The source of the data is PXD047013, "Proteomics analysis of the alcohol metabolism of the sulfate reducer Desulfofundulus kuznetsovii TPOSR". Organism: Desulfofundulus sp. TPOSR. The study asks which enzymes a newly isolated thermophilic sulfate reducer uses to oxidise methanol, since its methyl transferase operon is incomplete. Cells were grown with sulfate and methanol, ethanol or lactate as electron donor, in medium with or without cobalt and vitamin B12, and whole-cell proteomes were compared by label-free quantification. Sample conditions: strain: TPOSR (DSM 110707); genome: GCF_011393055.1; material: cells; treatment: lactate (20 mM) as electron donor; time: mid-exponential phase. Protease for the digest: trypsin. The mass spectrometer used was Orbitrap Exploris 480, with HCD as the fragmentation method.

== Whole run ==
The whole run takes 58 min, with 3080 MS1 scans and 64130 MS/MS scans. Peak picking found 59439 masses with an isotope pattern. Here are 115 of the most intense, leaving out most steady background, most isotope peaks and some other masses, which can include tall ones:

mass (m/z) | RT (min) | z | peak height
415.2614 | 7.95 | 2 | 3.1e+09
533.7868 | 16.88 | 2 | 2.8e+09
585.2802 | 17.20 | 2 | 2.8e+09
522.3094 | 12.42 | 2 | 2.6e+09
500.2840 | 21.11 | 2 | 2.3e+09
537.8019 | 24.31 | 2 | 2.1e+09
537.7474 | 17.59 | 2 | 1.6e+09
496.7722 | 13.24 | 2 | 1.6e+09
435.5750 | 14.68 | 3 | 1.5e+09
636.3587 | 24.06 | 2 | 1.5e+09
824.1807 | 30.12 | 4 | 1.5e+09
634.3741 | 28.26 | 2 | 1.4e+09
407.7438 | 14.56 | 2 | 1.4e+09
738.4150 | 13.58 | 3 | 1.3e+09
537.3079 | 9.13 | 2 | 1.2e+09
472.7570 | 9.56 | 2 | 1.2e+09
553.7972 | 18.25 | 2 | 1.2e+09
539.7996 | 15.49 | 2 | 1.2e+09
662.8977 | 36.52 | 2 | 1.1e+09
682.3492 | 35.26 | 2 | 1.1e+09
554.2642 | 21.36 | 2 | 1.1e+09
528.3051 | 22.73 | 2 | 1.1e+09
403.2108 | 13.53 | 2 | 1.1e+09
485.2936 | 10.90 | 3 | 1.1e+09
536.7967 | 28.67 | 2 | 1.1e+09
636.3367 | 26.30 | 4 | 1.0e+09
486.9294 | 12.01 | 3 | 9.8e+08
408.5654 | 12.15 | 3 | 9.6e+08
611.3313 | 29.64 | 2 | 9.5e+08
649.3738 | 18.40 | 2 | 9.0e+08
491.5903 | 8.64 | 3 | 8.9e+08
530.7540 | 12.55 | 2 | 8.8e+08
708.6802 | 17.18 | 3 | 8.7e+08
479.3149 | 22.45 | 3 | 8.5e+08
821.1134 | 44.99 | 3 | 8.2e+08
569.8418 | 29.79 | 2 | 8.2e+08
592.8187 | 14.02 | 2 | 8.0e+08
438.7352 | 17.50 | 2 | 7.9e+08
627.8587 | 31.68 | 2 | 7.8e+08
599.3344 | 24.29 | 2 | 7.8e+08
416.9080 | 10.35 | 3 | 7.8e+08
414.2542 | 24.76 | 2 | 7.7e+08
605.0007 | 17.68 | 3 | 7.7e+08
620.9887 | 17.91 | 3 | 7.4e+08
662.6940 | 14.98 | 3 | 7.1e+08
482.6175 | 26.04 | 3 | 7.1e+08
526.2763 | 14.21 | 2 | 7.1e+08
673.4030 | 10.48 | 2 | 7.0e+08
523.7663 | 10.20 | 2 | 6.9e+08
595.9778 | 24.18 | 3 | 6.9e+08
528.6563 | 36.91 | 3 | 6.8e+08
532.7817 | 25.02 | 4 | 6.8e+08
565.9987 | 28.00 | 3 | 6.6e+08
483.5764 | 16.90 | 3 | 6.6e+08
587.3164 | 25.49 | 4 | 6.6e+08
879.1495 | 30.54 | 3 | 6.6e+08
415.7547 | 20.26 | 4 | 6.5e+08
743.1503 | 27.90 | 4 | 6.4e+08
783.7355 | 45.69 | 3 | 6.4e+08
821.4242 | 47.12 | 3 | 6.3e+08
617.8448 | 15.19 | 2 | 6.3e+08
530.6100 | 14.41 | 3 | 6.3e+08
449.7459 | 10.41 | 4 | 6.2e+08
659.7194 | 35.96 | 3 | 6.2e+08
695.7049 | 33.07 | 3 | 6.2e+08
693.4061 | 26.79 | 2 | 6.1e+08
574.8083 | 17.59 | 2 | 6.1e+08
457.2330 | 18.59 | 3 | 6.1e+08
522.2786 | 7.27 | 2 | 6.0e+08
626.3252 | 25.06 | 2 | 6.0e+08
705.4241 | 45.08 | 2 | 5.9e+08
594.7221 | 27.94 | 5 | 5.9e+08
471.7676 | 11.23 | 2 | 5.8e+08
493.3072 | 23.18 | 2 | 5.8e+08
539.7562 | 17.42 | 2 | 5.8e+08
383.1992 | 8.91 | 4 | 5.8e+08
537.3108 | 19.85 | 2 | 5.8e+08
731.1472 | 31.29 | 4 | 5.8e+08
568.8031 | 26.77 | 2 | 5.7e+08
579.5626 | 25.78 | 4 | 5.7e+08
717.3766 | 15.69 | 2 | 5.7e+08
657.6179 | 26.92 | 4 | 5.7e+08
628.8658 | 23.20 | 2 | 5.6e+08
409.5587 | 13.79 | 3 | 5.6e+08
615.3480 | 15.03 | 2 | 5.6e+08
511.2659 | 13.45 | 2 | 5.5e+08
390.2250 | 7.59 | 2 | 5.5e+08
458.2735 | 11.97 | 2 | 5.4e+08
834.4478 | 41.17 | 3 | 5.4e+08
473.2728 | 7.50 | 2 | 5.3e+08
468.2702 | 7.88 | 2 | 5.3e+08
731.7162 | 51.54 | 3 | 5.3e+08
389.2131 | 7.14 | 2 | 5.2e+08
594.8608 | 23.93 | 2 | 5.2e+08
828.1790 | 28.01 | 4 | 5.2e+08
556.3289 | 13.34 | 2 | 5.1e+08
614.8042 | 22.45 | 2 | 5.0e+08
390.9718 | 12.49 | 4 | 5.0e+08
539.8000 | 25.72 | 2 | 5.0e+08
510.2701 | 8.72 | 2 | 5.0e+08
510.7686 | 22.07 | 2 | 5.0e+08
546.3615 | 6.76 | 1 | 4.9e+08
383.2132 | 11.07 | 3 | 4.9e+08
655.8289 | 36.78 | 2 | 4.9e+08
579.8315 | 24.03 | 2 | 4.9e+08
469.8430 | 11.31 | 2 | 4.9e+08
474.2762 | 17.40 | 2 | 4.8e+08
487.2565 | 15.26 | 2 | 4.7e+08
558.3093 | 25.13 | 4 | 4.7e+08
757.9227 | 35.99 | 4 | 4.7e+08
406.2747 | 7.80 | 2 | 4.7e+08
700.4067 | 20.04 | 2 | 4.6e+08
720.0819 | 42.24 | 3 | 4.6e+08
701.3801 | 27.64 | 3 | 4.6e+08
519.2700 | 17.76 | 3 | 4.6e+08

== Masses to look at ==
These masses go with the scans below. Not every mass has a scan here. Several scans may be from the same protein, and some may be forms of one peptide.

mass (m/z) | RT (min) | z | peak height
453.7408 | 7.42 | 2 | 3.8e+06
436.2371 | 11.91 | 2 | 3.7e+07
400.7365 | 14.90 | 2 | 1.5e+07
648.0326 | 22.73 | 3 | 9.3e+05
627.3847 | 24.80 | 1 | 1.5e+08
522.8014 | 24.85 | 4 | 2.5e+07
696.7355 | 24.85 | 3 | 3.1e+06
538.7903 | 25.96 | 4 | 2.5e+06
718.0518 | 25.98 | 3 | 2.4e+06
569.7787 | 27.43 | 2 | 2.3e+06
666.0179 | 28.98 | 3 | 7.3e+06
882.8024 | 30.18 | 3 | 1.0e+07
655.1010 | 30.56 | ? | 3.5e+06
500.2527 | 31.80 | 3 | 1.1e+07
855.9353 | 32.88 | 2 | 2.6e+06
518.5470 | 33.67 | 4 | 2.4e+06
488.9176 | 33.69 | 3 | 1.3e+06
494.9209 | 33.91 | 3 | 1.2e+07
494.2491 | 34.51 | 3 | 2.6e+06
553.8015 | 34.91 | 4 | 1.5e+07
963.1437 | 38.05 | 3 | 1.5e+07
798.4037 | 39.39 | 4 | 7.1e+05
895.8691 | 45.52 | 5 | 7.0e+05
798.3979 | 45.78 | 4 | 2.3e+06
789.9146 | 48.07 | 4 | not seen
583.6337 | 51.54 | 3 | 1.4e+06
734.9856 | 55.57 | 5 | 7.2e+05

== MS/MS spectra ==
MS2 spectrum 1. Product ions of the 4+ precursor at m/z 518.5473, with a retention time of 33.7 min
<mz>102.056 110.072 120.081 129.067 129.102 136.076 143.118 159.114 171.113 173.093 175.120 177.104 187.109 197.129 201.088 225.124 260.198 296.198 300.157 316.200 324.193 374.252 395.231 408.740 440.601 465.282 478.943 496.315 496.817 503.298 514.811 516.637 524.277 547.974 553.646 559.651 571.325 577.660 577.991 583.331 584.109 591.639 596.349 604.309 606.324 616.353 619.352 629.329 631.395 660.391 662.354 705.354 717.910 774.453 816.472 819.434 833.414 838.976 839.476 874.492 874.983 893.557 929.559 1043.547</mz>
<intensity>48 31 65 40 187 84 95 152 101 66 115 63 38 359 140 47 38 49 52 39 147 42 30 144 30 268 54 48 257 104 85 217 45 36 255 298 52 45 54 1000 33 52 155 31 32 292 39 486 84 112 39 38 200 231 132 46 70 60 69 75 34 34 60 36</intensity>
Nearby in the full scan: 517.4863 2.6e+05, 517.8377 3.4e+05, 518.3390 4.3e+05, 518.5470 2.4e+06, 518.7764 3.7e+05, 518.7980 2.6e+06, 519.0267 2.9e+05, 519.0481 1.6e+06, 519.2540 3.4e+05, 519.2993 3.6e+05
Annotation:
  175.120 y1 +R
  374.252 y3 +AK
  503.298 y4 +E
  631.395 y5 +K
  316.200 y5 2+
  816.472 y7 +GQ
  408.740 y7 2+
  929.559 y8 +I
  465.282 y8 2+
  514.811 y9 2+ +V
  596.349 y10 2+ +Y
  660.391 y11 2+ +K
  440.601 y11 3+
  717.910 y12 2+ +D
  478.943 y12 3+
  774.453 y13 2+ +L
  516.637 y13 3+
  838.976 y14 2+ +E
  559.651 y14 3+
  874.492 y15 2+ +A
  583.331 y15 3+
  616.353 y16 3+ +V
  225.124 b2 +[Gln->pyro-Glu]-QI
  324.193 b3 +V
  395.231 b4 +A
  524.277 b5 +E
  1043.547 b9
  619.352 b6-H2O
  197.129 a2
  296.198 a3
  143.118 internal VA-CO
  171.113 internal VA
  173.093 internal AE-CO
  201.088 internal AE
  300.157 internal VAE
  102.056 imm E
  136.076 imm Y
  839.476 y14 2+ isotope
Best candidate: [Gln->pyro-Glu]-QIVAELDKYVIGQKEAKR, 99%
Protein: ATP-dependent protease ATPase subunit HslU (hslU, A0A1M6EY39, Desulfofundulus thermosubterraneus)

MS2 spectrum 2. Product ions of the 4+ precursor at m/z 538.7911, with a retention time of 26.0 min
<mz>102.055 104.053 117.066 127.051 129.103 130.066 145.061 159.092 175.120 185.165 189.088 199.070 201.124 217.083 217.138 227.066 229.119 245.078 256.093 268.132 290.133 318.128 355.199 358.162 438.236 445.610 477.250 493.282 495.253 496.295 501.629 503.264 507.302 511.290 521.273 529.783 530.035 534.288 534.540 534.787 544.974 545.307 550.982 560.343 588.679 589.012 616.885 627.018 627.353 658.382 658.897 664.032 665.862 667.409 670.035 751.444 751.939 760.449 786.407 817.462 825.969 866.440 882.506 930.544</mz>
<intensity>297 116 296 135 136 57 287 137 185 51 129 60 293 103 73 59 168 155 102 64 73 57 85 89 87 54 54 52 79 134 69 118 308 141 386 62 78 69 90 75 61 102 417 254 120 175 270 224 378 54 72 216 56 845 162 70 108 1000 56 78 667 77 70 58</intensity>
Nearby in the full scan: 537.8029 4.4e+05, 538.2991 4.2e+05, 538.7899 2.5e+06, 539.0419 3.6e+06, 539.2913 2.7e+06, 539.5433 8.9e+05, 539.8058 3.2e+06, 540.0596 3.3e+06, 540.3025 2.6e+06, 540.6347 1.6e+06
Annotation:
  175.120 y1 +R
  496.295 y8 2+
  560.343 y9 2+ +K
  616.885 y10 2+ +I
  667.409 y11 2+ +T
  760.449 y12 2+ +W
  507.302 y12 3+
  825.969 y13 2+ +M
  550.982 y13 3+
  882.506 y14 2+ +I
  588.679 y14 3+
  627.018 y15 3+ +D
  670.035 y16 3+ +E
  145.061 b2 +GS
  658.897 y11-NH3 2+
  751.444 y12-H2O 2+
  751.939 y12-NH3 2+
  817.462 y13-NH3 2+
  127.051 b2-H2O
  256.093 b3-H2O
  117.066 a2
  534.288 precursor-H2O 4+
  189.088 internal SE-CO
  199.070 internal SE-H2O
  201.124 internal DI-CO
  217.083 internal SE
  227.066 internal ED-H2O
  229.119 internal DI
  245.078 internal ED
  290.133 internal MW-CO
  318.128 internal MW
  358.162 internal EDI
  102.055 imm E
  104.053 imm M
  159.092 imm W
  534.540 precursor-H2O 4+ isotope
  534.787 precursor-H2O 4+ 2nd isotope
  589.012 y14 3+ isotope
  627.353 y15 3+ isotope
Best candidate: GSEDIMWTIKFRNGTIKR, 99%
Protein: Dissimilatory adenylylsulfate reductase beta subunit (SAMN02745219_03057, A0A1M6L4Y0, Desulfofundulus thermosubterraneus)

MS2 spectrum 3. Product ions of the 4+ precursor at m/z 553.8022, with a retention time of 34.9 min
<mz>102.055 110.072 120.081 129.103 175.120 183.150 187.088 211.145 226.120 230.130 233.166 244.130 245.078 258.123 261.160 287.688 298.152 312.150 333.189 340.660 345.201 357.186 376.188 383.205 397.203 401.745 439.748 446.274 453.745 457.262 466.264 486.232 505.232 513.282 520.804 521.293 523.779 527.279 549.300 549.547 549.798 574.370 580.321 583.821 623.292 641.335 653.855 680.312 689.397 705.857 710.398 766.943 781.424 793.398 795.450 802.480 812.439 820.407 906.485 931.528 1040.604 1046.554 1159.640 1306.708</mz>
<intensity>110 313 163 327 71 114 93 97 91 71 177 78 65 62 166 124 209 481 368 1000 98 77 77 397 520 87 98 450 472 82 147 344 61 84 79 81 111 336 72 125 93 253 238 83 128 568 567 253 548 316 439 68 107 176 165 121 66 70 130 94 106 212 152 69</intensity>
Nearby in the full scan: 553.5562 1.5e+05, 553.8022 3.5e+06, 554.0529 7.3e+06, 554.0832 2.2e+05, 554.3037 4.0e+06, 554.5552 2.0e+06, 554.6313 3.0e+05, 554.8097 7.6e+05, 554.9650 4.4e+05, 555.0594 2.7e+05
Annotation:
  175.120 y1 +R
  333.189 y3 +AS
  446.274 y4 +I
  574.370 y5 +K
  287.688 y5 2+
  689.397 y6 +D
  345.201 y6 2+
  802.480 y7 +I
  401.745 y7 2+
  931.528 y8 +E
  466.264 y8 2+
  1046.554 y9 +D
  523.779 y9 2+
  1159.640 y10 +L
  580.321 y10 2+
  1306.708 y11 +F
  653.855 y11 2+
  710.398 y12 2+ +I
  766.943 y13 2+ +I
  795.450 y14 2+ +G
  357.186 b3 +RAE
  486.232 b4 +E
  623.292 b5 +H
  312.150 b5 2+
  680.312 b6 +G
  340.660 b6 2+
  793.398 b7 +I
  397.203 b7 2+
  906.485 b8 +I
  453.745 b8 2+
  527.279 b9 2+ +F
  583.821 b10 2+ +L
  641.335 b11 2+ +D
  705.857 b12 2+ +E
  457.262 y8-H2O 2+
  549.300 precursor-H2O 4+
  549.547 precursor-NH3 4+
  233.166 internal IF-CO
  244.130 internal DK
  245.078 internal DE
  261.160 internal IF
  376.188 internal FLD
  505.232 internal FLDE
  102.055 imm E
  110.072 imm H
  120.081 imm F
  549.798 precursor-NH3 4+ isotope
Best candidate: RAEEHGIIFLDEIDKIASR, 99%
Protein: ATP-dependent protease ATPase subunit HslU (hslU, A0A1M6EY39, Desulfofundulus thermosubterraneus)

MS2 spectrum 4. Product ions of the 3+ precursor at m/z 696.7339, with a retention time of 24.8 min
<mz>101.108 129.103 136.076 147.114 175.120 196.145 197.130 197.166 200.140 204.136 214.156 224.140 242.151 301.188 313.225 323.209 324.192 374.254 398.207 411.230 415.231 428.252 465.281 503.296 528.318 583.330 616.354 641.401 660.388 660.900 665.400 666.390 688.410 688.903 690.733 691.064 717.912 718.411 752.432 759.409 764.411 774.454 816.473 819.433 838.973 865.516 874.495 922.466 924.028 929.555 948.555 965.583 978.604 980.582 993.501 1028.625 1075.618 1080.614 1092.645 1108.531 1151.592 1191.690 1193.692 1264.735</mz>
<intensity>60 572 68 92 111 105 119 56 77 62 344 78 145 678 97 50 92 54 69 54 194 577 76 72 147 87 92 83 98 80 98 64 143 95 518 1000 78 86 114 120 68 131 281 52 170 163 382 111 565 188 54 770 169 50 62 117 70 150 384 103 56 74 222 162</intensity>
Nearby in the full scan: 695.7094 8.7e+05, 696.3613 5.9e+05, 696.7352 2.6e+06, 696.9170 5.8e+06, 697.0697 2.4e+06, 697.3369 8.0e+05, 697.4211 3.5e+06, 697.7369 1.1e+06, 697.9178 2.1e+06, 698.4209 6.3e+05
Against scan 1, the neutral mass is about 17.02 Da heavier. Recurring here: scan 1's y8, y8 2+, y12 2+, y13 2+, y14 2+, y15 2+, y15 3+ and y16 3+. Moved by the same mass: scan 1's b2 to 242.151.
Annotation:
  175.120 y1 +R
  374.254 y3 +AK
  503.296 y4 +E
  816.473 y7 +GQK
  929.555 y8 +I
  465.281 y8 2+
  1028.625 y9 +V
  1191.690 y10 +Y
  717.912 y12 2+ +DK
  774.454 y13 2+ +L
  838.973 y14 2+ +E
  874.495 y15 2+ +A
  583.330 y15 3+
  924.028 y16 2+ +V
  616.354 y16 3+
  242.151 b2 +QI
  224.140 b2-H2O
  323.209 b3-H2O
  324.192 b3-NH3
  214.156 a2
  313.225 a3
  690.733 precursor-H2O 3+
  691.064 precursor-NH3 3+
  200.140 internal AK
  101.108 imm K
  136.076 imm Y
  718.411 y12 2+ isotope
Best candidate: QIVAELDKYVIGQKEAKR, 98%
Protein: ATP-dependent protease ATPase subunit HslU (hslU, A0A1M6EY39, Desulfofundulus thermosubterraneus)

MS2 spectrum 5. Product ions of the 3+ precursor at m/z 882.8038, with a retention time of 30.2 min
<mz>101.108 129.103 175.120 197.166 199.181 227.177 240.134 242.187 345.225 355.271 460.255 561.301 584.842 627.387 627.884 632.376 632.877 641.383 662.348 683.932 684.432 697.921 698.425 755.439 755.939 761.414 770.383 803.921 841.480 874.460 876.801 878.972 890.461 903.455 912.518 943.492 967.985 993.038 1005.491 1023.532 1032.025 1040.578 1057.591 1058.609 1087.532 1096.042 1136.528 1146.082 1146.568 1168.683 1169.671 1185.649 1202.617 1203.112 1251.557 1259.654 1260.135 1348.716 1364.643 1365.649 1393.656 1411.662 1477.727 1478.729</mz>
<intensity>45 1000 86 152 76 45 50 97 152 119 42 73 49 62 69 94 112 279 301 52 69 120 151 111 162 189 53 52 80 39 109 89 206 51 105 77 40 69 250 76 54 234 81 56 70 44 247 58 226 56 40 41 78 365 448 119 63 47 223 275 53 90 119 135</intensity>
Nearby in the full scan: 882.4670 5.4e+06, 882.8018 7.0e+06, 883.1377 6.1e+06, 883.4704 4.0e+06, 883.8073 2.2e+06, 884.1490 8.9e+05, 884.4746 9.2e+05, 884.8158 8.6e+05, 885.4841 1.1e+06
Annotation:
  175.120 y1 +R
  345.225 y3 +AV
  460.255 y4 +D
  561.301 y5 +T
  662.348 y6 +T
  761.414 y7 +V
  890.461 y8 +E
  1005.491 y9 +D
  1136.528 y10 +M
  1251.557 y11 +D
  1364.643 y12 +I
  1477.727 y13 +L
  1202.617 y21 2+
  242.187 b2 +KI
  355.271 b3 +L
  841.480 b7
  912.518 b8 +A
  1040.578 b9 +Q
  1168.683 b10 +K
  584.842 b10 2+
  641.383 b11 2+ +L
  697.921 b12 2+ +I
  755.439 b13 2+ +D
  632.376 b11-H2O 2+
  101.108 a1
  876.801 precursor-NH3 3+
  199.181 internal IL-CO
  227.177 internal IL
  632.877 b11-H2O 2+ isotope
  698.425 b12 2+ isotope
  755.939 b13 2+ isotope
  1203.112 y21 2+ isotope
  1365.649 y12 isotope
  1478.729 y13 isotope
Best candidate: KILTQQEAQKLIDMDEVTTDAVR isolated at M+1, 90%; else KILTQQEAQKLIDMDEVTSEAVR isolated at M+1, 5%
Another sequence also explains some of the peaks.
Protein: ATP-dependent protease ATPase subunit HslU (hslU, A0A1M6EY39, Desulfofundulus thermosubterraneus)

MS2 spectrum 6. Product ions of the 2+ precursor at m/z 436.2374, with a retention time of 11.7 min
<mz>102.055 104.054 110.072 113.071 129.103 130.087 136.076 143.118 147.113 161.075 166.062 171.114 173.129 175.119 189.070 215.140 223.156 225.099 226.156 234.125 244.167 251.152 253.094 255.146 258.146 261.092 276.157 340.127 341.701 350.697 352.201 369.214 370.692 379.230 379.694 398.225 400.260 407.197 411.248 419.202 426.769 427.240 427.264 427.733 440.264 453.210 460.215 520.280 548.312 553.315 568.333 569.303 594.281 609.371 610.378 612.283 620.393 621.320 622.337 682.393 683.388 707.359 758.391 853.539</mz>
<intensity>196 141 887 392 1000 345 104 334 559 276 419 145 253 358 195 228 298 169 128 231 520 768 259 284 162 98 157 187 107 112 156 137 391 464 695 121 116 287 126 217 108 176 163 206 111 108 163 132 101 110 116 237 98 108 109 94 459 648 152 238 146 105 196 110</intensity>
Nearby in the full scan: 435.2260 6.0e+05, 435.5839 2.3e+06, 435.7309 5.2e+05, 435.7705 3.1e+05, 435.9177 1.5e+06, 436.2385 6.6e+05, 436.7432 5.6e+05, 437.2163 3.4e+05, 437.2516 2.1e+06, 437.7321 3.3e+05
Annotation:
  147.113 y1 +K
  276.157 y2 +E
  407.197 y3 +M
  520.280 y4 +I
  621.320 y5 +T
  758.391 y6 +H
  379.694 y6 2+
  251.152 b2 +LH
  352.201 b3 +T
  129.103 y1-H2O
  130.087 y1-NH3
  258.146 y2-H2O
  370.692 y6-H2O 2+
  707.359 b6-H2O
  223.156 a2
  427.240 precursor-H2O 2+
  427.733 precursor-NH3 2+
  102.055 imm E
  104.054 imm M
  110.072 imm H
Best candidate: LHTIMEK, 90%
Protein: ATP-dependent protease ATPase subunit HslU (hslU, A0A1M6EY39, Desulfofundulus thermosubterraneus)

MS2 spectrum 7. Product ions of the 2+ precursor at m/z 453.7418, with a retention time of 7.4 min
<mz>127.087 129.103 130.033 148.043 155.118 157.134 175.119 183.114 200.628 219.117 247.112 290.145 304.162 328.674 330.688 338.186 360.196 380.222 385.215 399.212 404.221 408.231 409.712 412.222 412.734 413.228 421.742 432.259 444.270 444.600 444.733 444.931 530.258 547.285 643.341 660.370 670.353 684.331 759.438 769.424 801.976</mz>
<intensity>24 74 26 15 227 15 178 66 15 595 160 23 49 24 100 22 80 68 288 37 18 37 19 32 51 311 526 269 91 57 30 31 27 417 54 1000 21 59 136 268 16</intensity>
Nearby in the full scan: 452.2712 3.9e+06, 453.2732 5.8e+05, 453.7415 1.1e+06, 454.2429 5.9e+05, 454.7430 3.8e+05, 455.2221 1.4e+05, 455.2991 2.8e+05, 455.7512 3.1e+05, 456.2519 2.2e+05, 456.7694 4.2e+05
Annotation:
  175.119 y1 +R
  304.162 y2 +E
  432.259 y3 +K
  547.285 y4 +D
  660.370 y5 +L
  330.688 y5 2+
  759.438 y6 +V
  380.222 y6 2+
  247.112 b2 +M[Oxidation]V
  360.196 b3 +L
  530.258 y4-NH3
  643.341 y5-NH3
  183.114 b2-CH4SO
  219.117 a2
  421.742 precursor-CH4SO 2+
  444.733 precursor-H2O 2+
Best candidate: M[Oxidation]VLDKER, 99%
Protein: Dissimilatory adenylylsulfate reductase beta subunit (SAMN02745219_03057, A0A1M6L4Y0, Desulfofundulus thermosubterraneus)

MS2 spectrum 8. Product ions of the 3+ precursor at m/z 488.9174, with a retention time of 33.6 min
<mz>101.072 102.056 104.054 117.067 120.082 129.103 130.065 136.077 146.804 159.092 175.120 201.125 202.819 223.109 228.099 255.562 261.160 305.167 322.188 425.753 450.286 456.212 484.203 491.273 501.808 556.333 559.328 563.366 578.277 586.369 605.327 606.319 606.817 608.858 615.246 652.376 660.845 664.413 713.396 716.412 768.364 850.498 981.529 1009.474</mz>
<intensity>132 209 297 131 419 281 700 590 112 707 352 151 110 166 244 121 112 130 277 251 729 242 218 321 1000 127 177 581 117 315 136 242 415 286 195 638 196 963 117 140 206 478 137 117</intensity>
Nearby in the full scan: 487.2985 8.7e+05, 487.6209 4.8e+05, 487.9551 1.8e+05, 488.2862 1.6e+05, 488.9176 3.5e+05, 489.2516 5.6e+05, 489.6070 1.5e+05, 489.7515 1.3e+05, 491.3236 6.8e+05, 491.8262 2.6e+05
Annotation:
  175.120 y1 +R
  322.188 y2 +F
  450.286 y3 +K
  563.366 y4 +I
  664.413 y5 +T
  850.498 y6 +W
  425.753 y6 2+
  981.529 y7 +M
  491.273 y7 2+
  605.327 y9 2+ +DI
  660.845 y10 2+ +E[Dehydrated]
  484.203 b5
  615.246 b6 +M
  117.067 a2
  228.099 a3
  456.212 a5
  104.054 imm M
  120.082 imm F
  159.092 imm W
Best candidate: GSE[Dehydrated]DIMWTIKFR, 75%; else GS[Dehydrated]EDIMWTIKFR, 5%; else GSED[Dehydrated]IMWTIKFR, 5%
The peaks do not settle the modification site.
Protein: Dissimilatory adenylylsulfate reductase beta subunit (SAMN02745219_03057, A0A1M6L4Y0, Desulfofundulus thermosubterraneus)

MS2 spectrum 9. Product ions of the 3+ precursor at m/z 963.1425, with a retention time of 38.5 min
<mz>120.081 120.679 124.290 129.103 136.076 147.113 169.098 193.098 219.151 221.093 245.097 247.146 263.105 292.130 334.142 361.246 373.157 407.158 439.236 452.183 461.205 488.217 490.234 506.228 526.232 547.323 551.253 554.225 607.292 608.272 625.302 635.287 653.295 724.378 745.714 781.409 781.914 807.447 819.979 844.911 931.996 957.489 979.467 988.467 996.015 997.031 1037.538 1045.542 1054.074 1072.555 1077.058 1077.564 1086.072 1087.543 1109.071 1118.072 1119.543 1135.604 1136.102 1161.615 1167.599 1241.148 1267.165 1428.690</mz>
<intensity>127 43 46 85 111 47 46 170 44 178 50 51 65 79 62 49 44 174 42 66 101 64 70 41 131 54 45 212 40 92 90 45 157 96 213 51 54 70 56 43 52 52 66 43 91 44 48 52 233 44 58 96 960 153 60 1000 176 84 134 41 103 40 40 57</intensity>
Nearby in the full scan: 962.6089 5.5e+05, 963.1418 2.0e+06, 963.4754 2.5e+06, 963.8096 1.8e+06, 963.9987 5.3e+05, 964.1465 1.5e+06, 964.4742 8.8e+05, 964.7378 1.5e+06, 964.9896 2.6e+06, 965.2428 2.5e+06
Annotation:
  147.113 y1 +K
  361.246 y3 +TI
  547.323 y4 +W
  807.447 y6 +IM[Oxidation]
  781.409 y13 2+
  931.996 y16 2+ +STI
  996.015 y18 2+ +GA
  1118.072 y20 2+ +PM[Oxidation]
  1167.599 y21 2+ +V
  221.093 b2 +GY
  292.130 b3 +A
  407.158 b4 +D
  554.225 b5 +F
  653.295 b6 +V
  129.103 y1-H2O
  1086.072 y20-CH4SO 2+
  1135.604 y21-CH4SO 2+
  635.287 b6-H2O
  193.098 a2
  526.232 a5
  625.302 a6
  219.151 internal FV-CO
  245.097 internal PM[Oxidation]
  247.146 internal FV
  263.105 internal DF
  334.142 internal ADF
  373.157 internal PM[Oxidation]GA
  120.081 imm F
  136.076 imm Y
  781.914 y13 2+ isotope
  1136.102 y21-CH4SO 2+ isotope
Best candidate: GYADFVPM[Oxidation]GASTIPLRGSEDIM[Oxidation]WTIK, 90%
Protein: Dissimilatory adenylylsulfate reductase beta subunit (SAMN02745219_03057, A0A1M6L4Y0, Desulfofundulus thermosubterraneus)

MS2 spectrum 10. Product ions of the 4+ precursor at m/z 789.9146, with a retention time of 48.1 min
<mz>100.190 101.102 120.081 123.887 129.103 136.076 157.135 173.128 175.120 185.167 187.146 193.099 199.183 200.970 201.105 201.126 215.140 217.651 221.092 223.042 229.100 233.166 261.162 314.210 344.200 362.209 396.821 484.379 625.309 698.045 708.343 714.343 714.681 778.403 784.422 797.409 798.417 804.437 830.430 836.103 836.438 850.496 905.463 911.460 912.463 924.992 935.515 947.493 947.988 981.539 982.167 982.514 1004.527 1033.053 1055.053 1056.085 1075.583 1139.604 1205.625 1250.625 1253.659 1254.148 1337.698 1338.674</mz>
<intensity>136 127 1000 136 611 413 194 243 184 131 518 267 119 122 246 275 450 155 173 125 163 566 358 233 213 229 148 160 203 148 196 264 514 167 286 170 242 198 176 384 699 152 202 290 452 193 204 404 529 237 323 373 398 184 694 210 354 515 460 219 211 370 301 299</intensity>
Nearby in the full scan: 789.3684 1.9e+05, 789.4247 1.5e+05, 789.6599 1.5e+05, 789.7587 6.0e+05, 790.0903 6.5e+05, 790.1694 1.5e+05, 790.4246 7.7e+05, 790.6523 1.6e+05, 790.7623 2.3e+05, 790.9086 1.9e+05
Annotation:
  175.120 y1 +R
  850.496 y6
  981.539 y7 +M
  1338.674 y10 +EDI
  924.992 y15 2+
  1075.583 y18 2+ +STI
  1139.604 y20 2+ +GA
  221.092 b2 +GY
  193.099 a2
  120.081 imm F
  136.076 imm Y
Best candidate: GYADFIPLGASTIPLRGSEDIMWTIKFR isolated at M+2, 90%
Protein: a variant or close relative of Dissimilatory adenylylsulfate reductase beta subunit (SAMN02745219_03057, A0A1M6L4Y0, Desulfofundulus thermosubterraneus)

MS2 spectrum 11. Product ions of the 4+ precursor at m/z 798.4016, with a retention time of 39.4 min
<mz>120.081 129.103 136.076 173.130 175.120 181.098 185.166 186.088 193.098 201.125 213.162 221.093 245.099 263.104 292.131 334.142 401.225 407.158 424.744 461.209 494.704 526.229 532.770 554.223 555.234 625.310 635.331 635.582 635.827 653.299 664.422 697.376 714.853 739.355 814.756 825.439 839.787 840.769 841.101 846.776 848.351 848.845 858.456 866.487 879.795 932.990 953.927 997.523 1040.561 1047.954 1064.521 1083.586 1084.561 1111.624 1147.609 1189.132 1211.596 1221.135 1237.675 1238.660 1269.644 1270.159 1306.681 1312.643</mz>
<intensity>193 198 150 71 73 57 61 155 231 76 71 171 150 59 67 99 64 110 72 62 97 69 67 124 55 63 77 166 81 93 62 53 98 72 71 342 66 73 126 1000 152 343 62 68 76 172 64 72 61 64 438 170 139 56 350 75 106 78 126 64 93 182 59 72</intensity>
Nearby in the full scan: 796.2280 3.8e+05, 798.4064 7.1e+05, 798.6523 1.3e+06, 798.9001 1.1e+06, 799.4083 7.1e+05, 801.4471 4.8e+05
Compared with scan 9, the neutral mass is about 303.17 Da heavier. Shared peaks include scan 9's b2, b3, b4, b5 and b6. Moved by the same mass, divided by the ion's charge: scan 9's y3 to 664.422 (y5 here), y13 2+ to 932.990 (y15 2+ here), y16 2+ to 1083.586 (y18 2+ here), y18 2+ to 1147.609 (y20 2+ here), y20 2+ to 1269.644 (y22 2+ here).
Annotation:
  175.120 y1 +R
  664.422 y5
  997.523 y7 +M[Oxidation]W
  932.990 y15 2+
  1083.586 y18 2+ +STI
  1147.609 y20 2+ +GA
  1221.135 y21 2+ +M[Oxidation]
  1269.644 y22 2+ +P
  846.776 y22 3+
  879.795 y23 3+ +V
  221.093 b2 +GY
  292.131 b3 +A
  407.158 b4 +D
  554.223 b5 +F
  653.299 b6 +V
  1189.132 y21-CH4SO 2+
  193.098 a2
  526.229 a5
  245.099 internal PM[Oxidation]
  263.104 internal DF
  334.142 internal ADF
  120.081 imm F
  136.076 imm Y
Best candidate: GYADFVPM[Oxidation]GASTIPLRGSEDIM[Oxidation]WTIKFR, 85%
Protein: Dissimilatory adenylylsulfate reductase beta subunit (SAMN02745219_03057, A0A1M6L4Y0, Desulfofundulus thermosubterraneus)
Probable second peptide in the scan: LGITFPEVYAMQAR [z=2] - y6 739.355, y9 1064.521, y10 1211.596, y11 1312.643

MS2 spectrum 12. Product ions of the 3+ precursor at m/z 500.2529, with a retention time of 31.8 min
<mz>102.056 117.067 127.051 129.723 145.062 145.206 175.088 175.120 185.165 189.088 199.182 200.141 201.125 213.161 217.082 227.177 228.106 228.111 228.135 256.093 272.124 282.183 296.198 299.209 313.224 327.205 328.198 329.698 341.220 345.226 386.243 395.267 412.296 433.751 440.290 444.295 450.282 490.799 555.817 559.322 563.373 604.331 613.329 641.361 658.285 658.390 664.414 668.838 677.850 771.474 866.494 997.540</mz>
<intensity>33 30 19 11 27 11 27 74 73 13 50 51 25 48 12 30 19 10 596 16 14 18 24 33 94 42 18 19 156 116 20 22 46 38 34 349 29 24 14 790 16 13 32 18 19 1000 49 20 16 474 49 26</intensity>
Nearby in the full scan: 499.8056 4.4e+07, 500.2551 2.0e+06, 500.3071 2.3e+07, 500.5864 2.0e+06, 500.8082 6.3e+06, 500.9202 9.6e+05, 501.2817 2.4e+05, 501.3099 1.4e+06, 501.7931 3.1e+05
Against scan 11, this peptide measures about 1691.84 Da lighter. Recurring here: that scan's y1, y5 and y7.
Annotation:
  175.120 y1 +R
  450.282 y3 +KF
  563.373 y4 +I
  282.183 y4 2+
  664.414 y5 +T
  997.540 y7 +M[Oxidation]W
  555.817 y8 2+ +I
  613.329 y9 2+ +D
  677.850 y10 2+ +E
  145.062 b2 +GS
  604.331 y9-H2O 2+
  668.838 y10-H2O 2+
  127.051 b2-H2O
  256.093 b3-H2O
  117.067 a2
  102.056 imm E
Best candidate: GSEDIM[Oxidation]WTIKFR, 55%; else GSEDIMW[Oxidation]TIKFR, 35%
The peaks do not settle the modification site.
Protein: Dissimilatory adenylylsulfate reductase beta subunit (SAMN02745219_03057, A0A1M6L4Y0, Desulfofundulus thermosubterraneus)
Probable second peptide in the scan: GGLLVDVGLR [z=2] - b3 228.135, b4 341.220, y3 345.226, b5 440.290, y4 444.295, y5 559.322, y6 658.390, y7 771.474

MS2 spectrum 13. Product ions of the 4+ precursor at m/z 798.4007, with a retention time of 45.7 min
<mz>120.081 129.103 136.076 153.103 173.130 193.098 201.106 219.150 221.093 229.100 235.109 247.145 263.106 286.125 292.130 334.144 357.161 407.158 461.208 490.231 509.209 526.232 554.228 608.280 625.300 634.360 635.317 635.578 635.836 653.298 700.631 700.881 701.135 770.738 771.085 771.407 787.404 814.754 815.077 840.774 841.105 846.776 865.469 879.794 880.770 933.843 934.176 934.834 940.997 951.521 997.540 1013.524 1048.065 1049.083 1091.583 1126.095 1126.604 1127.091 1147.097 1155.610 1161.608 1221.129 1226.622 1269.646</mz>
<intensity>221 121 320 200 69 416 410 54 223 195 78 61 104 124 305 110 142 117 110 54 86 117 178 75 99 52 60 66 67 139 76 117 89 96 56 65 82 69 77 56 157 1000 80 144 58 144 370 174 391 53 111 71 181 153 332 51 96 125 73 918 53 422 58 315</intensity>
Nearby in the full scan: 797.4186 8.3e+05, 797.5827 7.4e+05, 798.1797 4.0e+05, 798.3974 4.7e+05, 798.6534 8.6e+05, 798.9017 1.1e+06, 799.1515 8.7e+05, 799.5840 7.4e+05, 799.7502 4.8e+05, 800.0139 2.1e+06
Same precursor as scan 11, but 6 min later. A modification may sit on another residue here, which would move the fragments between the two sites. The peaks in common include that scan's b3, b4, b5, b6, y21 2+, y22 2+, y22 3+ and y23 3+.
Annotation:
  1013.524 y7
  1126.604 y8 +I
  940.997 y15 2+
  997.540 y16 2+ +I
  1048.065 y17 2+ +T
  1091.583 y18 2+ +S
  1127.091 y19 2+ +A
  1155.610 y20 2+ +G
  770.738 y20 3+
  1221.129 y21 2+ +M
  1269.646 y22 2+ +P
  846.776 y22 3+
  879.794 y23 3+ +V
  221.093 b2 +GY
  292.130 b3 +A
  407.158 b4 +D
  554.228 b5 +F
  653.298 b6 +V
  1147.097 y20-NH3 2+
  193.098 a2
  526.232 a5
  625.300 a6
  201.106 internal PM-CO
  219.150 internal FV-CO
  229.100 internal PM
  235.109 internal YA
  247.145 internal FV
  263.106 internal DF
  286.125 internal PMG
  334.144 internal ADF
  357.161 internal PMGA
  120.081 imm F
  136.076 imm Y
Best candidate: GYADFVPMGASTIPLRGSEDIM[Oxidation]W[Oxidation]TIKFR, 99%
Protein: Dissimilatory adenylylsulfate reductase beta subunit (SAMN02745219_03057, A0A1M6L4Y0, Desulfofundulus thermosubterraneus)

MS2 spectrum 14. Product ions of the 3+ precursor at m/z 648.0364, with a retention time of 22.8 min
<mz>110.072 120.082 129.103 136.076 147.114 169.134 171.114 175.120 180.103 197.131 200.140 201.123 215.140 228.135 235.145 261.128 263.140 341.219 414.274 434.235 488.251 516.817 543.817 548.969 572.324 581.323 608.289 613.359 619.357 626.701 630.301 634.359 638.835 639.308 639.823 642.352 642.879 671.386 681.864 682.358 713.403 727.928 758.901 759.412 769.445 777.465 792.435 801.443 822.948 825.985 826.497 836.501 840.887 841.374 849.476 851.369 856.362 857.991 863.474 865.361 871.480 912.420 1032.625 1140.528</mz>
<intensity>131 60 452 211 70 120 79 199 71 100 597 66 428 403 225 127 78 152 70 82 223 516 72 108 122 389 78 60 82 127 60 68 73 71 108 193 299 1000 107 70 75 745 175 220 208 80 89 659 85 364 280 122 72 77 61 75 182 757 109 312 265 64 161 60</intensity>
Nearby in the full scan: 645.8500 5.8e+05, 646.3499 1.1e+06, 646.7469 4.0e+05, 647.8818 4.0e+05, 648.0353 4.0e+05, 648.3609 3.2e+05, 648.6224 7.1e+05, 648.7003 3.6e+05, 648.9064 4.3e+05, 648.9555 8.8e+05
Annotation:
  175.120 y1 +R
  543.817 y10 2+
  642.879 y12 2+ +PT
  671.386 y13 2+ +G
  727.928 y14 2+ +I
  801.443 y15 2+ +M[Oxidation]
  857.991 y16 2+ +L
  572.324 y16 3+
  228.135 b2 +NI
  341.219 b3 +L
  488.251 b4 +M[Oxidation]
  634.359 y12-NH3 2+
  769.445 y15-CH4SO 2+
  792.435 y15-H2O 2+
  825.985 y16-CH4SO 2+
  849.476 y16-NH3 2+
  200.140 a2
  626.701 precursor-CH4SO 3+
  642.352 precursor-NH3 3+
  171.114 internal IG
  261.128 internal LM[Oxidation]
Best candidate: NILM[Oxidation]IGPTGVGKTEIARR, 90%
Protein: ATP-dependent protease ATPase subunit HslU (hslU, A0A1M6EY39, Desulfofundulus thermosubterraneus)

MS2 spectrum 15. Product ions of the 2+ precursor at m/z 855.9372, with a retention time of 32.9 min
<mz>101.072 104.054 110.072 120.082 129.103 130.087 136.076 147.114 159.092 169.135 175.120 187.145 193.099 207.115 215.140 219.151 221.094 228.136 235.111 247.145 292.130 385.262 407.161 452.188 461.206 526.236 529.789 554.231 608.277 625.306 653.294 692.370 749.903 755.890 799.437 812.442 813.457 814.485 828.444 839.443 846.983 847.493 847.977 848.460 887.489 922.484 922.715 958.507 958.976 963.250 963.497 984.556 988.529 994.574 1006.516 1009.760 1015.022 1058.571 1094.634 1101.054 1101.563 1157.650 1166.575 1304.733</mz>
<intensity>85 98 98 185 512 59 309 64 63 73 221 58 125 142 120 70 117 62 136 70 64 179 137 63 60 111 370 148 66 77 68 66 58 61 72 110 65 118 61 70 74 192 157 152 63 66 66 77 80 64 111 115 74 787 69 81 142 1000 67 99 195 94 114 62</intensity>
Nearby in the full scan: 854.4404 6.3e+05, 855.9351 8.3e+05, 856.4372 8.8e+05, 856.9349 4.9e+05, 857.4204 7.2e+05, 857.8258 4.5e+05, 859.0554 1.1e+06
Against scan 9, this peptide measures about 1176.55 Da lighter. Shared peaks include scan 9's b2, b3, b4, b5 and b6. Shifted by that mass, divided by the ion's charge: scan 9's y20 2+ to 529.789 (y10 2+ here).
Annotation:
  175.120 y1 +R
  385.262 y3 +PL
  814.485 y8
  1058.571 y10 +PM[Oxidation]
  529.789 y10 2+
  1157.650 y11 +V
  1304.733 y12 +F
  221.094 b2 +GY
  292.130 b3 +A
  407.161 b4 +D
  554.231 b5 +F
  653.294 b6 +V
  994.574 y10-CH4SO
  193.099 a2
  526.236 a5
  625.306 a6
  104.054 imm M
  120.082 imm F
  136.076 imm Y
Best candidate: GYADFVPM[Oxidation]GASTIPLR, 99%
Protein: Dissimilatory adenylylsulfate reductase beta subunit (SAMN02745219_03057, A0A1M6L4Y0, Desulfofundulus thermosubterraneus)

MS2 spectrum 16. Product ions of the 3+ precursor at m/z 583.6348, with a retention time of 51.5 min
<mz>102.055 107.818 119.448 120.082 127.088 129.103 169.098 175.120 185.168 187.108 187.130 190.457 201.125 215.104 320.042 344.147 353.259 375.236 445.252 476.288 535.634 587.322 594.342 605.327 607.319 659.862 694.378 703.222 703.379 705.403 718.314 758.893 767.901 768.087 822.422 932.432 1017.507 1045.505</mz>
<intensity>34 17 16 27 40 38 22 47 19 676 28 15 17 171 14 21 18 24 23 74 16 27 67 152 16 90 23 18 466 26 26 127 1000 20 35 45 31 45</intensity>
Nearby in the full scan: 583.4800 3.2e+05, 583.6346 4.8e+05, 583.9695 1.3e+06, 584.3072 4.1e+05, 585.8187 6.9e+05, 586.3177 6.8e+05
Annotation:
  175.120 y1 +R
  375.236 y3 +SI
  476.288 y4 +T
  605.327 y5 +E
  594.342 y10 2+
  659.862 y11 2+ +M
  703.379 y12 2+ +S
  767.901 y13 2+ +E
  215.104 b2 +DV
  344.147 b3 +E
  1045.505 b9
  587.322 y5-H2O
  694.378 y12-H2O 2+
  758.893 y13-H2O 2+
  187.108 a2
  1017.507 a9
  201.125 internal SI
  102.055 imm E
Best candidate: DVESMVRDLVETSIR, 99%
Protein: ATP-dependent protease ATPase subunit HslU (hslU, A0A1M6EY39, Desulfofundulus thermosubterraneus)

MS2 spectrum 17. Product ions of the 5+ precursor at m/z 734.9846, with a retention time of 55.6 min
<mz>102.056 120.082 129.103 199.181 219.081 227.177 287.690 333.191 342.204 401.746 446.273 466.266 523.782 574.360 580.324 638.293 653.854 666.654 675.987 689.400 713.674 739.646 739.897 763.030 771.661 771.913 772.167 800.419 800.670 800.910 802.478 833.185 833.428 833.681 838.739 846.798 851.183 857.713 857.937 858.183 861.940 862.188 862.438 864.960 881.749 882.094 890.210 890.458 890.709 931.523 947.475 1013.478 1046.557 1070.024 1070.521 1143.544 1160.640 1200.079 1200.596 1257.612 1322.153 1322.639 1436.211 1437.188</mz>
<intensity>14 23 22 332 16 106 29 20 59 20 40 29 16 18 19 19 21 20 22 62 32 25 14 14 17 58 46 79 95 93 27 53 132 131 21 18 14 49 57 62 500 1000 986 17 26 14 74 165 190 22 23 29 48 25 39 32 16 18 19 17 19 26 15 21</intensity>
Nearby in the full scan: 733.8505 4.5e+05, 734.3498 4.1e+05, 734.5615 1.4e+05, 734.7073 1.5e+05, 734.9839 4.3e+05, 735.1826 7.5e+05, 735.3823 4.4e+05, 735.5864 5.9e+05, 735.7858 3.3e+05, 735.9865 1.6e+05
Against scan 3, the neutral mass is about 1458.71 Da heavier. Recurring here: that scan's y7, y7 2+, y8, y8 2+, y9, y9 2+, y10 2+ and y11 2+. Moved by the same mass, divided by the ion's charge: scan 3's b6 2+ to 1070.024 (b19 2+ here).
Annotation:
  333.191 y3 +ASR
  446.273 y4 +I
  574.360 y5 +K
  287.690 y5 2+
  689.400 y6 +D
  802.478 y7 +I
  401.746 y7 2+
  931.523 y8 +E
  466.266 y8 2+
  1046.557 y9 +D
  523.782 y9 2+
  580.324 y10 2+ +L
  653.854 y11 2+ +F
  846.798 y22 3+
  227.177 b2 +LI
  342.204 b3 +D
  1070.024 b19 2+
  713.674 b19 3+
  199.181 a2
  102.056 imm E
  120.082 imm F
  1070.521 b19 2+ isotope
Best candidate: LIDMDEVTTDAVRRAEEHGIIFLDEIDKIASR, 90%
Protein: ATP-dependent protease ATPase subunit HslU (hslU, A0A1M6EY39, Desulfofundulus thermosubterraneus)

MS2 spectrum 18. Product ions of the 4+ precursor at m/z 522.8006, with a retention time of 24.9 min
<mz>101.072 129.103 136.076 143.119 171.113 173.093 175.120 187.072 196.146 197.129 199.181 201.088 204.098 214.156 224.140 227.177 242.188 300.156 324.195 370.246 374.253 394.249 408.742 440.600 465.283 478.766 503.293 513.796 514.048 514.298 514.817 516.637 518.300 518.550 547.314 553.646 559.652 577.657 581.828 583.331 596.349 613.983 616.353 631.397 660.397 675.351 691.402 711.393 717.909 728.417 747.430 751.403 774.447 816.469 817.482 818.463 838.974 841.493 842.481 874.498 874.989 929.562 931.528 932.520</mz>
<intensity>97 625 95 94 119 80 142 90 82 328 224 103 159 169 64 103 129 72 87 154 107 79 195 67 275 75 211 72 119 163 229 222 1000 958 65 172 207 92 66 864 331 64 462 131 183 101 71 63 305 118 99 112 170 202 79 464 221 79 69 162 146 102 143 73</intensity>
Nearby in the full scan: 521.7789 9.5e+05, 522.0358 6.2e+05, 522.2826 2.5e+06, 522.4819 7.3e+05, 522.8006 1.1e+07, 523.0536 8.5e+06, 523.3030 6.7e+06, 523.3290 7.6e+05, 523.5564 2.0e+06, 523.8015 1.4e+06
The same neutral mass as scan 4, at another charge and at about the same time. The peaks in common include scan 4's y8, y8 2+, y12 2+, y13 2+, y14 2+, y15 2+, y15 3+ and y16 3+.
Annotation:
  175.120 y1 +R
  374.253 y3 +AK
  503.293 y4 +E
  631.397 y5 +K
  816.469 y7 +GQ
  408.742 y7 2+
  929.562 y8 +I
  465.283 y8 2+
  514.817 y9 2+ +V
  596.349 y10 2+ +Y
  660.397 y11 2+ +K
  440.600 y11 3+
  717.909 y12 2+ +D
  774.447 y13 2+ +L
  516.637 y13 3+
  838.974 y14 2+ +E
  559.652 y14 3+
  874.498 y15 2+ +A
  583.331 y15 3+
  616.353 y16 3+ +V
  224.140 b2-H2O
  324.195 b3-NH3
  394.249 b4-H2O
  751.403 b7-H2O
  101.072 a1
  214.156 a2
  518.300 precursor-H2O 4+
  518.550 precursor-NH3 4+
  143.119 internal VA-CO
  171.113 internal VA
  173.093 internal AE-CO
  201.088 internal AE
  300.156 internal VAE
  136.076 imm Y
Best candidate: QIVAELDKYVIGQKEAKR, 99%
Protein: ATP-dependent protease ATPase subunit HslU (hslU, A0A1M6EY39, Desulfofundulus thermosubterraneus)

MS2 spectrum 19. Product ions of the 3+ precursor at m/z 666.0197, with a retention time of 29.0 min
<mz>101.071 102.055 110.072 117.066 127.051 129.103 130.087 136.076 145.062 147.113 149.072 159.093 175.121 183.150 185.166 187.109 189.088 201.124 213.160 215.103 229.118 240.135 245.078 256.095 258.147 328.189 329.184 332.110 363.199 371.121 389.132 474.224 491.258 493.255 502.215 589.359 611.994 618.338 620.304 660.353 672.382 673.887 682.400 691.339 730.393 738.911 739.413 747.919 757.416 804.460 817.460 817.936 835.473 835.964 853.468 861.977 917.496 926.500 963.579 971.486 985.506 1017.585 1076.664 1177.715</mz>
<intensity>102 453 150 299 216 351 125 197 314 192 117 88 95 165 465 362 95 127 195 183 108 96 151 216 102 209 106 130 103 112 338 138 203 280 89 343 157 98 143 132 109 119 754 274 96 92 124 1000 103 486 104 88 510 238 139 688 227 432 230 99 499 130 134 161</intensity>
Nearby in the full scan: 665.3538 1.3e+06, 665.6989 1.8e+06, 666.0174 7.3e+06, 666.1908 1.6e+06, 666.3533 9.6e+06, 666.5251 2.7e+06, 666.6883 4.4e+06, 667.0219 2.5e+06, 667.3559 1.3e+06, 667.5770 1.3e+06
Against scan 2, this peptide measures about 156.10 Da lighter. Shared peaks include that scan's b2. Moved by the same mass, divided by the ion's charge: scan 2's y11 2+ to 589.359 (y10 2+ here), y12 2+ to 682.400 (y11 2+ here), y13 2+ to 747.919 (y12 2+ here), y14 2+ to 804.460 (y13 2+ here).
Annotation:
  147.113 y1 +K
  963.579 y8
  1076.664 y9 +I
  1177.715 y10 +T
  589.359 y10 2+
  682.400 y11 2+ +W
  747.919 y12 2+ +M
  804.460 y13 2+ +I
  861.977 y14 2+ +D
  926.500 y15 2+ +E
  145.062 b2 +GS
  389.132 b4 +ED
  502.215 b5 +I
  129.103 y1-H2O
  130.087 y1-NH3
  201.124 y4-NH3 2+
  258.147 y5-NH3 2+
  673.887 y11-NH3 2+
  738.911 y12-H2O 2+
  739.413 y12-NH3 2+
  853.468 y14-NH3 2+
  917.496 y15-H2O 2+
  127.051 b2-H2O
  256.095 b3-H2O
  371.121 b4-H2O
  117.066 a2
  474.224 a5
  229.118 internal DI
  245.078 internal ED
  332.110 internal SED
  102.055 imm E
  159.093 imm W
Best candidate: GSEDIMWTIKFRNGTIK, 99%
Protein: Dissimilatory adenylylsulfate reductase beta subunit (SAMN02745219_03057, A0A1M6L4Y0, Desulfofundulus thermosubterraneus)

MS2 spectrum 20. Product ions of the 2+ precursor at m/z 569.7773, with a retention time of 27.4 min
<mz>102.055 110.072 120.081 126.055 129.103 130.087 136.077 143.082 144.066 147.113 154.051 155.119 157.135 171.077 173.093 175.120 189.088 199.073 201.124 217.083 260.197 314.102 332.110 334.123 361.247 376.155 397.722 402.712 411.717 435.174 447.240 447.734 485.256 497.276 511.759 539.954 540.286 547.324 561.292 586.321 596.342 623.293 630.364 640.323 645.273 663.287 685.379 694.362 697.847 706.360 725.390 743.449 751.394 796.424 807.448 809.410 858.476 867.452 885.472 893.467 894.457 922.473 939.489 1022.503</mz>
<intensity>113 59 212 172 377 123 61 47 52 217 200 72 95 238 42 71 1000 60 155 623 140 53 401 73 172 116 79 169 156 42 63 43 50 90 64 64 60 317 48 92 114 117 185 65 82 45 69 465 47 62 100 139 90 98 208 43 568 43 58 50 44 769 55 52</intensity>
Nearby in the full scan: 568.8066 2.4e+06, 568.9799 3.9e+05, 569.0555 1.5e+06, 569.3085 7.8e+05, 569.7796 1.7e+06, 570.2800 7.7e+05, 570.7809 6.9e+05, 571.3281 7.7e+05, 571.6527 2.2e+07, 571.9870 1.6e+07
Against scan 9, the neutral mass is about 1748.87 Da lighter. Recurring here: that scan's y1, y3, y4 and y6.
Annotation:
  147.113 y1 +K
  260.197 y2 +I
  361.247 y3 +T
  547.324 y4 +W
  694.362 y5 +M[Oxidation]
  807.448 y6 +I
  922.473 y7 +D
  217.083 b2 +SE
  332.110 b3 +D
  129.103 y1-H2O
  130.087 y1-NH3
  630.364 y5-CH4SO
  743.449 y6-CH4SO
  858.476 y7-CH4SO
  199.073 b2-H2O
  314.102 b3-H2O
  189.088 a2
  334.123 internal M[Oxidation]W
  376.155 internal DIM[Oxidation]
  435.174 internal M[Oxidation]WT
  102.055 imm E
Best candidate: SEDIM[Oxidation]WTIK, 95%
Protein: Dissimilatory adenylylsulfate reductase beta subunit (SAMN02745219_03057, A0A1M6L4Y0, Desulfofundulus thermosubterraneus)

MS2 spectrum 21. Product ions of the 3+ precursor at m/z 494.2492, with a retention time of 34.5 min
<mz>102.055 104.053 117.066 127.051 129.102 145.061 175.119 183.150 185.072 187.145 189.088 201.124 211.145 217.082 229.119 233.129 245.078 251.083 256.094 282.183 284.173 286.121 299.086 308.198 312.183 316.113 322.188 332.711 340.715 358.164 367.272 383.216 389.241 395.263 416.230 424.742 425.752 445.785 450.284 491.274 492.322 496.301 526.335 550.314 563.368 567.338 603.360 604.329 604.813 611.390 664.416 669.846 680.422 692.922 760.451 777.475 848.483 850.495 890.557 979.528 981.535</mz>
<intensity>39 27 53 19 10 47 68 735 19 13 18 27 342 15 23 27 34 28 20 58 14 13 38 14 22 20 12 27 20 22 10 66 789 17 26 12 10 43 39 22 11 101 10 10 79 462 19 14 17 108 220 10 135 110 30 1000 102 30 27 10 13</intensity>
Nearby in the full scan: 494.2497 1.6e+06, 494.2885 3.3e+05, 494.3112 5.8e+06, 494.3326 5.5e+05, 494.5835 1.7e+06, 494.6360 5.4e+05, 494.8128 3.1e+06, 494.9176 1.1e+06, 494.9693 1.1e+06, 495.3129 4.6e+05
Annotation:
  175.119 y1 +R
  322.188 y2 +F
  450.284 y3 +K
  563.368 y4 +I
  664.416 y5 +T
  332.711 y5 2+
  850.495 y6 +W
  425.752 y6 2+
  145.061 b2 +GS
  979.528 y7-H2O
  127.051 b2-H2O
  256.094 b3-H2O
  117.066 a2
  102.055 imm E
  104.053 imm M
Best candidate: GSED[Dehydrated]IM[Oxidation]WTIKFR, 30%; else GSE[Dehydrated]DIM[Oxidation]WTIKFR, 5%
The peaks do not settle the modification site.
Protein: Dissimilatory adenylylsulfate reductase beta subunit (SAMN02745219_03057, A0A1M6L4Y0, Desulfofundulus thermosubterraneus), if the peptide is right

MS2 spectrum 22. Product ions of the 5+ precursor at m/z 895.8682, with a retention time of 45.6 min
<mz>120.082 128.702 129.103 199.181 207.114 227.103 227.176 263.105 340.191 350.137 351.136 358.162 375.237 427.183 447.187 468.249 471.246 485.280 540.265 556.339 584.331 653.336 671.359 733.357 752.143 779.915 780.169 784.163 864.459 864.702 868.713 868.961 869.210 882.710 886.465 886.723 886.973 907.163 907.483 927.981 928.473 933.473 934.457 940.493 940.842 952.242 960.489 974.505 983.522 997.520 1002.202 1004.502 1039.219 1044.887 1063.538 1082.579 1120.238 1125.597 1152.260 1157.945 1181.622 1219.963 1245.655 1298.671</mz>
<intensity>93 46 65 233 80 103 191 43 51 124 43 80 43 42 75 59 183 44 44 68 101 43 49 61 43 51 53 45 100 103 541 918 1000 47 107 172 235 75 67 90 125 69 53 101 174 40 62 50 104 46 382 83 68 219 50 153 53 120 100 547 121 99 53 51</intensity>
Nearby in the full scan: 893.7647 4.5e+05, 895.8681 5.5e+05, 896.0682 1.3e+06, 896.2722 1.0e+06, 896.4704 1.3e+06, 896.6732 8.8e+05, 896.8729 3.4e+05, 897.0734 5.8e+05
Annotation:
  375.237 y3 +LSR
  733.357 y6 +NED
  1245.655 y11
  940.493 y24 3+
  1002.202 y26 3+ +GQ
  1044.887 y27 3+ +Q
  1082.579 y28 3+ +L
  1125.597 y29 3+ +E
  1157.945 y30 3+ +P
  1181.622 y31 3+ +A
  1219.963 y32 3+ +D
  227.176 b2 +LL
  471.246 b4 +ED
  584.331 b5 +L
  671.359 b6 +S
  933.473 b8 +FD
  1004.502 b9 +A
  199.181 a2
  556.339 a5
  340.191 internal PEL
  350.137 internal SFD
  358.162 internal LED
  468.249 internal PELQ
  120.082 imm F
Best candidate: LLEDLSFDAPELQGQTITIDRDYVQQKLGDIVKNEDLSR, 90%
Protein: ATP-dependent protease ATPase subunit HslU (hslU, A0A1M6EY39, Desulfofundulus thermosubterraneus)

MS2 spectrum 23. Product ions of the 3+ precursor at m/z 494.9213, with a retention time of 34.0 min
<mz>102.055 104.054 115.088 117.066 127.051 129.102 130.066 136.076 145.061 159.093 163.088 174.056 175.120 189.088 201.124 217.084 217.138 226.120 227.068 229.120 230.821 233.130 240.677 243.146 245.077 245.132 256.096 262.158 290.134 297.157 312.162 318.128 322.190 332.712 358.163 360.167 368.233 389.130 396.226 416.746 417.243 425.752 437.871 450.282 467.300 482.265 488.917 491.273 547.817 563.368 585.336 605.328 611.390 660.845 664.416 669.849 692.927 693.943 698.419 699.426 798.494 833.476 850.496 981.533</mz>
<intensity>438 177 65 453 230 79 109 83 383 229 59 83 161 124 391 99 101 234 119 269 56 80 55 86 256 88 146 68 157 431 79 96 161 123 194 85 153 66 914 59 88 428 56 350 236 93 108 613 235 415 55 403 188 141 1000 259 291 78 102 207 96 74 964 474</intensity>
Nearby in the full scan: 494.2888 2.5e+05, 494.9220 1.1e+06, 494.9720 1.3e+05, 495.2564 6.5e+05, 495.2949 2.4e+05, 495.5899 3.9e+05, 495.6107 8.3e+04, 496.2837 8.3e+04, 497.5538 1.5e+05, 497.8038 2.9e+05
Against scan 19, this peptide measures about 513.30 Da lighter. The peaks in common include scan 19's b2 and b4. Moved by the same mass, divided by the ion's charge: scan 19's y8 to 450.282 (y3 here), y9 to 563.368 (y4 here), y10 to 664.416 (y5 here), y10 2+ to 332.712 (y5 2+ here), y11 2+ to 425.752 (y6 2+ here).
Annotation:
  175.120 y1 +R
  322.190 y2 +F
  450.282 y3 +K
  563.368 y4 +I
  664.416 y5 +T
  332.712 y5 2+
  850.496 y6 +W
  425.752 y6 2+
  981.533 y7 +M
  491.273 y7 2+
  547.817 y8 2+ +I
  605.328 y9 2+ +D
  669.849 y10 2+ +E
  145.061 b2 +GS
  389.130 b4 +ED
  833.476 y6-NH3
  416.746 y6-H2O 2+
  417.243 y6-NH3 2+
  482.265 y7-H2O 2+
  660.845 y10-H2O 2+
  127.051 b2-H2O
  256.096 b3-H2O
  117.066 a2
  488.917 precursor-H2O 3+
  189.088 internal SE-CO
  201.124 internal DI-CO
  217.084 internal SE
  217.138 internal IM-CO
  227.068 internal ED-H2O
  229.120 internal DI
  245.077 internal ED
  245.132 internal IM
  290.134 internal MW-CO
  318.128 internal MW
  358.163 internal EDI
  102.055 imm E
  104.054 imm M
  159.093 imm W
Best candidate: GSEDIMWTIKFR, 99%
Protein: Dissimilatory adenylylsulfate reductase beta subunit (SAMN02745219_03057, A0A1M6L4Y0, Desulfofundulus thermosubterraneus)

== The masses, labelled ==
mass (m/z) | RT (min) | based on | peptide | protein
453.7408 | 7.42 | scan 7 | M[Oxidation]VLDKER | Dissimilatory adenylylsulfate reductase beta subunit (A0A1M6L4Y0)
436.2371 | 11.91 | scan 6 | LHTIMEK | hslU
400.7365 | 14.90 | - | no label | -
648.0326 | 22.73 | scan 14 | NILM[Oxidation]IGPTGVGKTEIARR | hslU
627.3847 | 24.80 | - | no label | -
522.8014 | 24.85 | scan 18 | QIVAELDKYVIGQKEAKR | hslU
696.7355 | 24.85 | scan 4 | QIVAELDKYVIGQKEAKR | hslU
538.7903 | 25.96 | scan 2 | GSEDIMWTIKFRNGTIKR | Dissimilatory adenylylsulfate reductase beta subunit (A0A1M6L4Y0)
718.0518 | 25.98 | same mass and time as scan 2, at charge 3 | GSEDIMWTIKFRNGTIKR | Dissimilatory adenylylsulfate reductase beta subunit (A0A1M6L4Y0)
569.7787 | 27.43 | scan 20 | SEDIM[Oxidation]WTIK | Dissimilatory adenylylsulfate reductase beta subunit (A0A1M6L4Y0)
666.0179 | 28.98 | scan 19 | GSEDIMWTIKFRNGTIK | Dissimilatory adenylylsulfate reductase beta subunit (A0A1M6L4Y0)
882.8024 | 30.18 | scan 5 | KILTQQEAQKLIDMDEVTTDAVR isolated at M+1 | hslU
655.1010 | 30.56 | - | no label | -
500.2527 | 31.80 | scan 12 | GSEDIM[Oxidation]WTIKFR (site uncertain) | Dissimilatory adenylylsulfate reductase beta subunit (A0A1M6L4Y0)
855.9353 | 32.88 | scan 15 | GYADFVPM[Oxidation]GASTIPLR | Dissimilatory adenylylsulfate reductase beta subunit (A0A1M6L4Y0)
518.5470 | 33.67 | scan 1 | [Gln->pyro-Glu]-QIVAELDKYVIGQKEAKR | hslU
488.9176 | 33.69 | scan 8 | GSE[Dehydrated]DIMWTIKFR (site uncertain) | Dissimilatory adenylylsulfate reductase beta subunit (A0A1M6L4Y0)
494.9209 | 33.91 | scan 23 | GSEDIMWTIKFR | Dissimilatory adenylylsulfate reductase beta subunit (A0A1M6L4Y0)
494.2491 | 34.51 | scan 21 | GSED[Dehydrated]IM[Oxidation]WTIKFR (only a guess) | Dissimilatory adenylylsulfate reductase beta subunit (A0A1M6L4Y0), if the peptide is right
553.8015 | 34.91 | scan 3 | RAEEHGIIFLDEIDKIASR | hslU
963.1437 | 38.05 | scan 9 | GYADFVPM[Oxidation]GASTIPLRGSEDIM[Oxidation]WTIK | Dissimilatory adenylylsulfate reductase beta subunit (A0A1M6L4Y0)
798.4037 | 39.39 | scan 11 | GYADFVPM[Oxidation]GASTIPLRGSEDIM[Oxidation]WTIKFR | Dissimilatory adenylylsulfate reductase beta subunit (A0A1M6L4Y0)
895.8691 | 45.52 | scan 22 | LLEDLSFDAPELQGQTITIDRDYVQQKLGDIVKNEDLSR | hslU
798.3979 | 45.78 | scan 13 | GYADFVPMGASTIPLRGSEDIM[Oxidation]W[Oxidation]TIKFR | Dissimilatory adenylylsulfate reductase beta subunit (A0A1M6L4Y0)
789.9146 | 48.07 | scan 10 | GYADFIPLGASTIPLRGSEDIMWTIKFR isolated at M+2 | a variant or close relative of Dissimilatory adenylylsulfate reductase beta subunit (A0A1M6L4Y0)
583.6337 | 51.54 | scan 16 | DVESMVRDLVETSIR | hslU
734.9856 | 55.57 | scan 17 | LIDMDEVTTDAVRRAEEHGIIFLDEIDKIASR | hslU

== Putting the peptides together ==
- Scans 1, 3, 4, 5, 6, 14, 16, 17, 18 and 22: 8 peptides of ATP-dependent protease ATPase subunit HslU (hslU, A0A1M6EY39, Desulfofundulus thermosubterraneus). These scans cover residues 8-25, 52-69, 95-109, 249-290 and 421-466 of its 469 residues.
- Scans 2, 7, 8, 9, 10, 11, 12, 13, 15, 19, 20 and 23: 9 peptides of Dissimilatory adenylylsulfate reductase beta subunit (SAMN02745219_03057, A0A1M6L4Y0, Desulfofundulus thermosubterraneus) or of its close relatives. Scan 21 may belong here too.